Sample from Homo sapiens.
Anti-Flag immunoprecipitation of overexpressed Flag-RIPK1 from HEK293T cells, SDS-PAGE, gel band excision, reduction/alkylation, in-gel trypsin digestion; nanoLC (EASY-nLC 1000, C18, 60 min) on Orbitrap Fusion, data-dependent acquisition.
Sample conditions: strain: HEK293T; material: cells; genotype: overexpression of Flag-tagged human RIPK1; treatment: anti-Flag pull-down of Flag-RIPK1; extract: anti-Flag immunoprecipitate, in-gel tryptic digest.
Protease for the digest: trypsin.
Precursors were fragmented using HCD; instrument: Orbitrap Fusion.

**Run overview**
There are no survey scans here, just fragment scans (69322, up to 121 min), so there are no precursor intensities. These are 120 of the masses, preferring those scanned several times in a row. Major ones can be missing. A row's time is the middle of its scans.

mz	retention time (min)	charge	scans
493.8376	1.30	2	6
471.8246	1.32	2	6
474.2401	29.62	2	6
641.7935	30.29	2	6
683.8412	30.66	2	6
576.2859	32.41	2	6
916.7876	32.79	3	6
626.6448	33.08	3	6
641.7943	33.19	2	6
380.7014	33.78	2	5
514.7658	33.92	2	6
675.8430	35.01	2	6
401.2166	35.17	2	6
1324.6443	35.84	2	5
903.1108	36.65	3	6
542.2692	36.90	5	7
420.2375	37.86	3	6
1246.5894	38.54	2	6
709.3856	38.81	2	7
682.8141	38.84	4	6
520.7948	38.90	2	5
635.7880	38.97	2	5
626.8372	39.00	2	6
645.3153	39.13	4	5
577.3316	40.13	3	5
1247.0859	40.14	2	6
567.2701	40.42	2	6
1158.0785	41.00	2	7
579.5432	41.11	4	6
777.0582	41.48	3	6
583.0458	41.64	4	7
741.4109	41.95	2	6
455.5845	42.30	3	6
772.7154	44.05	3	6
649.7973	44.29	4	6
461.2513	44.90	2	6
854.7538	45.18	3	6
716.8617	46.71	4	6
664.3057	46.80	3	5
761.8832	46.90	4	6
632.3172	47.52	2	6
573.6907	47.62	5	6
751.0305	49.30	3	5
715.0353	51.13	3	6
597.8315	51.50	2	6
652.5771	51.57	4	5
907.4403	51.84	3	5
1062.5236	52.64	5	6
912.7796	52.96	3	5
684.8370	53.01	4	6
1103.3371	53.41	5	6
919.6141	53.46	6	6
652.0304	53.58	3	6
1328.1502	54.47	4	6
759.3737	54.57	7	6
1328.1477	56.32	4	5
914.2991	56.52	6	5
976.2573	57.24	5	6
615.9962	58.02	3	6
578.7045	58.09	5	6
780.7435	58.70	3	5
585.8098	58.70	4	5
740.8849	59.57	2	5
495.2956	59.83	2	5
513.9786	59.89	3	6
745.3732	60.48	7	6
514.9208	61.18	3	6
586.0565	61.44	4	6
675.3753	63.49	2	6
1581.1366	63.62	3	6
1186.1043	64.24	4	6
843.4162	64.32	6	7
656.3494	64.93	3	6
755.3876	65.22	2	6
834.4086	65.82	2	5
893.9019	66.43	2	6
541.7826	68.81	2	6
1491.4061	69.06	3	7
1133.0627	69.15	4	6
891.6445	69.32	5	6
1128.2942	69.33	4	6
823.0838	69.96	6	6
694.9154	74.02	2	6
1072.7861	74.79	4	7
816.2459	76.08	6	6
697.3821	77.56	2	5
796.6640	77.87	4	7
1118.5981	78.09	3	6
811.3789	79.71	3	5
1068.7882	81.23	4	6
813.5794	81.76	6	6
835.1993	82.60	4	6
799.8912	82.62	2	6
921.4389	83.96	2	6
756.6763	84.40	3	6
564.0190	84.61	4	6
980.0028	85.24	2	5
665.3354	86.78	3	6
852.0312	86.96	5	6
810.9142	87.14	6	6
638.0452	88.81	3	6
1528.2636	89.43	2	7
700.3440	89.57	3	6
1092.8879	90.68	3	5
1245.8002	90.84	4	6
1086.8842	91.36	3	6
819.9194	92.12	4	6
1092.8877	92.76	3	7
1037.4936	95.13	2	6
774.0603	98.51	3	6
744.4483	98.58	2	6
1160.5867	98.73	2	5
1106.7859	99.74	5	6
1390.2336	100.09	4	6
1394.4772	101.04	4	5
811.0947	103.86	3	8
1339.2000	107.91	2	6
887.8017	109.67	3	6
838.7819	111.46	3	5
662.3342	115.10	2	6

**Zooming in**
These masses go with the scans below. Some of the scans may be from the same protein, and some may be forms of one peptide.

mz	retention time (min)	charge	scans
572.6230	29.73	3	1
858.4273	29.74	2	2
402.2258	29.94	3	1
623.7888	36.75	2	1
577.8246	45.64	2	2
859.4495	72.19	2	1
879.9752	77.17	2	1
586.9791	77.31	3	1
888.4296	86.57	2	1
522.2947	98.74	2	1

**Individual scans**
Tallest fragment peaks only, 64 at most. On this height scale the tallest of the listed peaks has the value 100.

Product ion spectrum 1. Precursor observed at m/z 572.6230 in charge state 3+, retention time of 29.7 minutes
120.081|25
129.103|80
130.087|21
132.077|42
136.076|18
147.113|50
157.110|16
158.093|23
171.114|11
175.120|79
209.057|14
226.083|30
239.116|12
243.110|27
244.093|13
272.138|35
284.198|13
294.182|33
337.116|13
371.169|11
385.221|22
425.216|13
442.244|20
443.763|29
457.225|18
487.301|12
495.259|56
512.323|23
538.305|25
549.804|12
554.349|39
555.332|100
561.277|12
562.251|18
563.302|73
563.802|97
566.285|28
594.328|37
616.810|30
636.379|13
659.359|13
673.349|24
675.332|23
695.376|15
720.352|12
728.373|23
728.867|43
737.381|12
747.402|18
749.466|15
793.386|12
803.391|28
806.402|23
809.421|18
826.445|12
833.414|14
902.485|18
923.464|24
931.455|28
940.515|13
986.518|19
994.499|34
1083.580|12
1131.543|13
Possible peptides:
  NQQITHANNTVSNFK	near certain, 99%
Identified fragments: [(147.113, "y1"), (294.182, "y2"), (495.259, "y4"), (594.328, "y5"), (695.376, "y6"), (809.421, "y7"), (923.464, "y8"), (994.499, "y9"), (566.285, "y10 2+"), (616.810, "y11 2+"), (673.349, "y12 2+"), (737.381, "y13 2+"), (243.110, "b2"), (371.169, "b3"), (129.103, "y1-H2O"), (130.087, "y1-NH3"), (728.373, "y13-H2O 2+"), (728.867, "y13-NH3 2+"), (226.083, "b2-NH3"), (120.081, "Imm-F")]

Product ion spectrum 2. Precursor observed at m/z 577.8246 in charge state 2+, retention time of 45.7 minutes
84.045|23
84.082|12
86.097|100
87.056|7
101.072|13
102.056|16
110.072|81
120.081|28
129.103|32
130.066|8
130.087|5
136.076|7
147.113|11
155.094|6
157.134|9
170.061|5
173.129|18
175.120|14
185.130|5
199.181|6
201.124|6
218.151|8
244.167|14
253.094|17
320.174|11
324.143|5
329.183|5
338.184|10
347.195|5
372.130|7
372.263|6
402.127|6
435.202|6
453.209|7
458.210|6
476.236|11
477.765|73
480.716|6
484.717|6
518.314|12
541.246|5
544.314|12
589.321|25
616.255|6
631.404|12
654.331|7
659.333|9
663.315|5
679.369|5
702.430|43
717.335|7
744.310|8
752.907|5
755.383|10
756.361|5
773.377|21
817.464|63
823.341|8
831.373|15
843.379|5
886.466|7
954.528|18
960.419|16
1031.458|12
Possible peptides:
  SLHDAIMIVR	near certain, 99%
Identified fragments: [(175.120, "y1"), (518.314, "y4"), (631.404, "y5"), (702.430, "y6"), (817.464, "y7"), (954.528, "y8"), (477.765, "y8 2+"), (201.124, "b2"), (338.184, "b3"), (453.209, "b4"), (320.174, "b3-H2O"), (435.202, "b4-H2O"), (173.129, "a2"), (157.134, "int. AI-CO"), (185.130, "int. AI"), (253.094, "int. HD"), (86.097, "Imm-L/I"), (110.072, "Imm-H")]

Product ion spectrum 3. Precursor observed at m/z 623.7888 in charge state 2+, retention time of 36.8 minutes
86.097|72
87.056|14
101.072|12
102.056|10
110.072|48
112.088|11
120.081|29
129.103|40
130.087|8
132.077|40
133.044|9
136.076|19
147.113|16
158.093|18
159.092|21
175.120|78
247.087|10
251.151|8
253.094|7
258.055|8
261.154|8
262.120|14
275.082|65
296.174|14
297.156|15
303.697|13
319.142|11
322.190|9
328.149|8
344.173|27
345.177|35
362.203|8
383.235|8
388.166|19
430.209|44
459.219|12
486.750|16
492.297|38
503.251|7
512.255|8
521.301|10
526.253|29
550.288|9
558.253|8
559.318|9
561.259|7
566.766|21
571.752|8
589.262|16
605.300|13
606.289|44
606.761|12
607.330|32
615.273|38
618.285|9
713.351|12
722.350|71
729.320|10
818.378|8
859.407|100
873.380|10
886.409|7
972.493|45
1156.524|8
Possible peptides:
  NC[+57.0215]LHDDGFLR	near certain, 99%
Identified fragments: [(175.120, "y1"), (492.297, "y4"), (722.350, "y6"), (859.407, "y7"), (430.209, "y7 2+"), (972.493, "y8"), (486.750, "y8 2+"), (566.766, "y9 2+"), (275.082, "b2"), (388.166, "b3"), (158.093, "y1-NH3"), (558.253, "y9-NH3 2+"), (258.055, "b2-NH3"), (87.056, "a1"), (247.087, "a2"), (615.273, "precursor-NH3 2+"), (251.151, "int. LH"), (253.094, "int. HD"), (86.097, "Imm-L/I"), (110.072, "Imm-H"), (112.088, "Imm-R-NH3"), (120.081, "Imm-F"), (133.044, "Imm-C(cam)")]

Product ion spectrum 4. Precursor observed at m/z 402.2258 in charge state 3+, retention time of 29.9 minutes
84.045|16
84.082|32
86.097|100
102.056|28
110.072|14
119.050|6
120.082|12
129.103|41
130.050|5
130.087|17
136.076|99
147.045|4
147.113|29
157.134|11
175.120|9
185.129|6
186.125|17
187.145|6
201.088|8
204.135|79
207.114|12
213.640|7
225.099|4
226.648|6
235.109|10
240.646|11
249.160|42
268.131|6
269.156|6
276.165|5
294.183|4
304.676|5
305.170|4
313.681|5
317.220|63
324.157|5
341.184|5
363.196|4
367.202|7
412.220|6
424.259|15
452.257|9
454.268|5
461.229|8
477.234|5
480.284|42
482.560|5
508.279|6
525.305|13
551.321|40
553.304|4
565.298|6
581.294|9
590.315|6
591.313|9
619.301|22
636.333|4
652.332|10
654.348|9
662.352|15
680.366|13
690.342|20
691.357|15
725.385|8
Possible peptides:
  KIHTAEKSYK	likely, 75%
Identified fragments: [(147.113, "y1"), (525.305, "y4"), (654.348, "y5"), (725.385, "y6"), (363.196, "y6 2+"), (480.284, "b4"), (240.646, "b4 2+"), (551.321, "b5"), (276.165, "b5 2+"), (680.366, "b6"), (129.103, "y1-H2O"), (130.087, "y1-NH3"), (508.279, "y4-NH3"), (636.333, "y5-H2O"), (662.352, "b6-H2O"), (201.088, "int. AE"), (84.045, "Imm-E-H2O"), (84.082, "Imm-K-NH3"), (86.097, "Imm-L/I"), (102.056, "Imm-E"), (110.072, "Imm-H"), (136.076, "Imm-Y")]

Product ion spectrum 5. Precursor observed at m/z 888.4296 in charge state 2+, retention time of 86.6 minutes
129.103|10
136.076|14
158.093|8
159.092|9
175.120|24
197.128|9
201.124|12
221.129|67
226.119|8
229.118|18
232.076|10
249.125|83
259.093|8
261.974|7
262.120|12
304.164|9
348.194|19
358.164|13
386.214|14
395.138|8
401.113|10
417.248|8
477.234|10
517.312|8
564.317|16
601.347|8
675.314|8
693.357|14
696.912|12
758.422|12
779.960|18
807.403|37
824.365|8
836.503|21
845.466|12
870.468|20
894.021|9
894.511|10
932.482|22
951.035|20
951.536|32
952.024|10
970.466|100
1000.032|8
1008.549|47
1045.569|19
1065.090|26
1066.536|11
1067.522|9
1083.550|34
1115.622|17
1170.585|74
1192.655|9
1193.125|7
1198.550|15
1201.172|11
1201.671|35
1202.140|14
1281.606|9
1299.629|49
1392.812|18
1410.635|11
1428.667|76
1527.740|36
Possible peptides:
  TFVEESIYNEFLER	near certain, 99%
Identified fragments: [(175.120, "y1"), (304.164, "y2"), (417.248, "y3"), (564.317, "y4"), (693.357, "y5"), (807.403, "y6"), (970.466, "y7"), (1083.550, "y8"), (1170.585, "y9"), (1299.629, "y10"), (1428.667, "y11"), (1527.740, "y12"), (249.125, "b2"), (348.194, "b3"), (477.234, "b4"), (158.093, "y1-NH3"), (1066.536, "y8-NH3"), (1281.606, "y10-H2O"), (221.129, "a2"), (201.124, "int. SI"), (229.118, "int. VE"), (259.093, "int. EE"), (358.164, "int. VEE"), (136.076, "Imm-Y")]

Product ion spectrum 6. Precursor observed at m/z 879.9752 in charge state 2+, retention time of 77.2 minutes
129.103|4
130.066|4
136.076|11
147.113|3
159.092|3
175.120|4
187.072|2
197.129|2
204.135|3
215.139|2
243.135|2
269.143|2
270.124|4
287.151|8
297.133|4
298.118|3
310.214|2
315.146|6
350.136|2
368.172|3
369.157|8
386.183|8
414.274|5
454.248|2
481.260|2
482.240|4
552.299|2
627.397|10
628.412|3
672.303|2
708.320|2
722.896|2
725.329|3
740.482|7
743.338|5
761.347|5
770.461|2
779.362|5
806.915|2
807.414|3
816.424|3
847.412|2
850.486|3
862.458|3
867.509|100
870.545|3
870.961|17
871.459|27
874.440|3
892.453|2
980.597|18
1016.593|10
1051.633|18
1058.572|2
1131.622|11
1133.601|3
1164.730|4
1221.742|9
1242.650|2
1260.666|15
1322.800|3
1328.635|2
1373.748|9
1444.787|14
Possible peptides:
  QWALEDFEIGRPLGK	very likely, 90%
Identified fragments: [(147.113, "y1"), (204.135, "y2"), (414.274, "y4"), (627.397, "y6"), (740.482, "y7"), (1016.593, "y9"), (1131.622, "y10"), (1260.666, "y11"), (1373.748, "y12"), (1444.787, "y13"), (722.896, "y13 2+"), (315.146, "b2"), (386.183, "b3"), (743.338, "b6"), (806.915, "b14 2+"), (129.103, "y1-H2O"), (1242.650, "y11-H2O"), (297.133, "b2-H2O"), (298.118, "b2-NH3"), (368.172, "b3-H2O"), (369.157, "b3-NH3"), (481.260, "b4-H2O"), (482.240, "b4-NH3"), (725.329, "b6-H2O"), (1328.635, "b11-NH3"), (287.151, "a2"), (870.961, "precursor-H2O 2+"), (871.459, "precursor-NH3 2+"), (215.139, "int. LE-CO"), (243.135, "int. LE"), (159.092, "Imm-W"), (807.414, "b14 2+ 13C")]

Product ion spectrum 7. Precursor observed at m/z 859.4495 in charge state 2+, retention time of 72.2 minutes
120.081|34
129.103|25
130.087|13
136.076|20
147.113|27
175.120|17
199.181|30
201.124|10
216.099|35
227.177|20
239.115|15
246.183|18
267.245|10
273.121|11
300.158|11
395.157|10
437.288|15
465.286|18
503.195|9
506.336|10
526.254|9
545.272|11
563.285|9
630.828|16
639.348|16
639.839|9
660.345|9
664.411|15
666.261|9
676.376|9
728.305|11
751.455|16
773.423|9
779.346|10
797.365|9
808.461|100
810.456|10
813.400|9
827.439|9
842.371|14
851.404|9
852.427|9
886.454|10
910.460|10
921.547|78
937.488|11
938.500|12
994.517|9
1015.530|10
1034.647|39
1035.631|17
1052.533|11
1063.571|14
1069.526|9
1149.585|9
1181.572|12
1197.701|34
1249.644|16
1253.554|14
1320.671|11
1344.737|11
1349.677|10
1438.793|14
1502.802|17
Possible peptides:
  SQGTM[+15.9949]YLLGSGTFIVK	near certain, 99%
Identified fragments: [(147.113, "y1"), (246.183, "y2"), (506.336, "y4"), (664.411, "y6"), (808.461, "y8"), (921.547, "y9"), (1197.701, "y11"), (1344.737, "y12"), (1502.802, "y14"), (216.099, "b2"), (273.121, "b3"), (797.365, "b7"), (129.103, "y1-H2O"), (130.087, "y1-NH3"), (503.195, "b5-H2O"), (666.261, "b6-H2O"), (779.346, "b7-H2O"), (199.181, "int. LL-CO"), (227.177, "int. LL"), (120.081, "Imm-F"), (136.076, "Imm-Y")]

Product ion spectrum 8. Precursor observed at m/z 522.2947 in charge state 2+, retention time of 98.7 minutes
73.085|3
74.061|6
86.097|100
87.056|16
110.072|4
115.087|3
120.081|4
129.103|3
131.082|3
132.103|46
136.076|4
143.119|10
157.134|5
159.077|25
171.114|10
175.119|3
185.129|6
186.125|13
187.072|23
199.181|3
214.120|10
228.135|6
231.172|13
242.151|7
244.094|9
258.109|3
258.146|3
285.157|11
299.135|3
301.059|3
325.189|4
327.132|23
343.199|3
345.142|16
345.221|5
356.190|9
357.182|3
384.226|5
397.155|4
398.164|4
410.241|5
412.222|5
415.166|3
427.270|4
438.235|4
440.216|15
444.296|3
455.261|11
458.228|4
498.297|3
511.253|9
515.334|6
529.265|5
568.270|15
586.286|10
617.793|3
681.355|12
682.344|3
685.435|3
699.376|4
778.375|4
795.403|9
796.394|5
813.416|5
Possible peptides:
  LNQVLEAEK	likely, 75%
Identified fragments: [(228.135, "b2"), (356.190, "b3"), (455.261, "b4"), (129.103, "y1-H2O"), (258.146, "y2-H2O"), (458.228, "y4-H2O"), (438.235, "b4-NH3"), (86.097, "Imm-L/I"), (87.056, "Imm-N")]

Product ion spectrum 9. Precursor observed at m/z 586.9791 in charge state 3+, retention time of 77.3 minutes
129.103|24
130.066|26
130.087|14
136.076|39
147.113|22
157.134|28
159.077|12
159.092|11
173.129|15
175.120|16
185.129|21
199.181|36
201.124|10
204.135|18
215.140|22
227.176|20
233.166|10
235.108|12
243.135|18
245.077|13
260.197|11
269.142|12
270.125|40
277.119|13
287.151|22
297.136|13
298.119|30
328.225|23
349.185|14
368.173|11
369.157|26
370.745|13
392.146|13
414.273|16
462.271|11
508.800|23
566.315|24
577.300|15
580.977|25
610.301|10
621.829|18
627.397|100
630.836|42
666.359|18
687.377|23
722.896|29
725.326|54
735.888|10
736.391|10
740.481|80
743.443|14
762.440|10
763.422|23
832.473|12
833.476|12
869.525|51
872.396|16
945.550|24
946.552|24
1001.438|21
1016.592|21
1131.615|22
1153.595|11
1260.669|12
The same neutral mass as scan 6, in a different charge state and at about the same time. Recurring here: that scan's y2, y4, y6, y7, y9, y10, y11 and y13 2+.
Possible peptides:
  QWALEDFEIGRPLGK	near certain, 99%
Identified fragments: [(147.113, "y1"), (204.135, "y2"), (414.273, "y4"), (627.397, "y6"), (740.481, "y7"), (370.745, "y7 2+"), (869.525, "y8"), (1016.592, "y9"), (508.800, "y9 2+"), (1131.615, "y10"), (566.315, "y10 2+"), (1260.669, "y11"), (630.836, "y11 2+"), (687.377, "y12 2+"), (722.896, "y13 2+"), (129.103, "y1-H2O"), (130.087, "y1-NH3"), (621.829, "y11-H2O 2+"), (297.136, "b2-H2O"), (298.119, "b2-NH3"), (368.173, "b3-H2O"), (369.157, "b3-NH3"), (610.301, "b5-H2O"), (725.326, "b6-H2O"), (872.396, "b7-H2O"), (1001.438, "b8-H2O"), (287.151, "a2"), (580.977, "precursor-H2O 3+"), (157.134, "int. AL-CO"), (185.129, "int. AL"), (215.140, "int. LE-CO"), (243.135, "int. LE"), (245.077, "int. ED"), (277.119, "int. FE"), (392.146, "int. EDF"), (159.092, "Imm-W")]

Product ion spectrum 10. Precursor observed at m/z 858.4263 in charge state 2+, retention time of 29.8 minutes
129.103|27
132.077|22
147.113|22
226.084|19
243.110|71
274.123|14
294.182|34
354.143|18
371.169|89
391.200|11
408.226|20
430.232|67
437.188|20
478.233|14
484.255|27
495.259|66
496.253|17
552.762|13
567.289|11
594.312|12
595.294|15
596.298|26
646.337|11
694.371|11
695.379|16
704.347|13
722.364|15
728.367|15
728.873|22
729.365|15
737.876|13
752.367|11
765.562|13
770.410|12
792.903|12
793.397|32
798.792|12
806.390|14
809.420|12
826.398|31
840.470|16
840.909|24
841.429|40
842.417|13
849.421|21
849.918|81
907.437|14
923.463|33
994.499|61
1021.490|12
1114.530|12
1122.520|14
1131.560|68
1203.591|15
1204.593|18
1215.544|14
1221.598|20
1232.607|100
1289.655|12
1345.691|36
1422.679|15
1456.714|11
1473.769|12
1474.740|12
Same neutral mass as scan 1, at another charge and at about the same time. Shared peaks include that scan's b3, y1, y2, y4, y6, y7, y8 and y9.
Possible peptides:
  NQQITHANNTVSNFK	very likely, 90%
Identified fragments: [(147.113, "y1"), (294.182, "y2"), (408.226, "y3"), (495.259, "y4"), (695.379, "y6"), (809.420, "y7"), (923.463, "y8"), (994.499, "y9"), (1131.560, "y10"), (1232.607, "y11"), (1345.691, "y12"), (243.110, "b2"), (371.169, "b3"), (484.255, "b4"), (722.364, "b6"), (793.397, "b7"), (907.437, "b8"), (1021.490, "b9"), (1221.598, "b11"), (1422.679, "b13"), (129.103, "y1-H2O"), (391.200, "y3-NH3"), (478.233, "y4-NH3"), (1114.530, "y10-NH3"), (1456.714, "y13-NH3"), (728.367, "y13-H2O 2+"), (728.873, "y13-NH3 2+"), (792.903, "y14-NH3 2+"), (226.084, "b2-NH3"), (354.143, "b3-NH3"), (567.289, "b5-H2O"), (704.347, "b6-H2O"), (552.762, "b10-H2O 2+"), (1203.591, "b11-H2O"), (694.371, "a6"), (849.421, "precursor-H2O 2+"), (849.918, "precursor-NH3 2+"), (437.188, "int. HANN"), (1204.593, "b11-H2O 13C")]

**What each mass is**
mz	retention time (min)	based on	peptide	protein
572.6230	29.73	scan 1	NQQITHANNTVSNFK	HSPH1
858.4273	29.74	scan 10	NQQITHANNTVSNFK	HSPH1
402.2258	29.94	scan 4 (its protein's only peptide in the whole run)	KIHTAEKSYK (uncertain)	ZNF107, if the peptide is right (rests on one peptide)
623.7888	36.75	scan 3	NC[+57.0215]LHDDGFLR	INPP4A
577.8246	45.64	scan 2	SLHDAIMIVR	CCT7
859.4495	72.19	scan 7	SQGTM[+15.9949]YLLGSGTFIVK	INPP4A
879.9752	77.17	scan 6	QWALEDFEIGRPLGK	AURKA
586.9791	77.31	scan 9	QWALEDFEIGRPLGK	AURKA
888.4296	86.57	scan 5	TFVEESIYNEFLER	ALDH1B1
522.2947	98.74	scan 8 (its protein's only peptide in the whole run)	LNQVLEAEK (uncertain)	PLEKHD1, if the peptide is right (rests on one peptide)

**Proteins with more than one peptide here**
- Scans 3 and 7: 2 peptides of Inositol polyphosphate-4-phosphatase type I A (INPP4A, Q96PE3). These scans cover residues 126-141 and 695-704 of its 977 residues.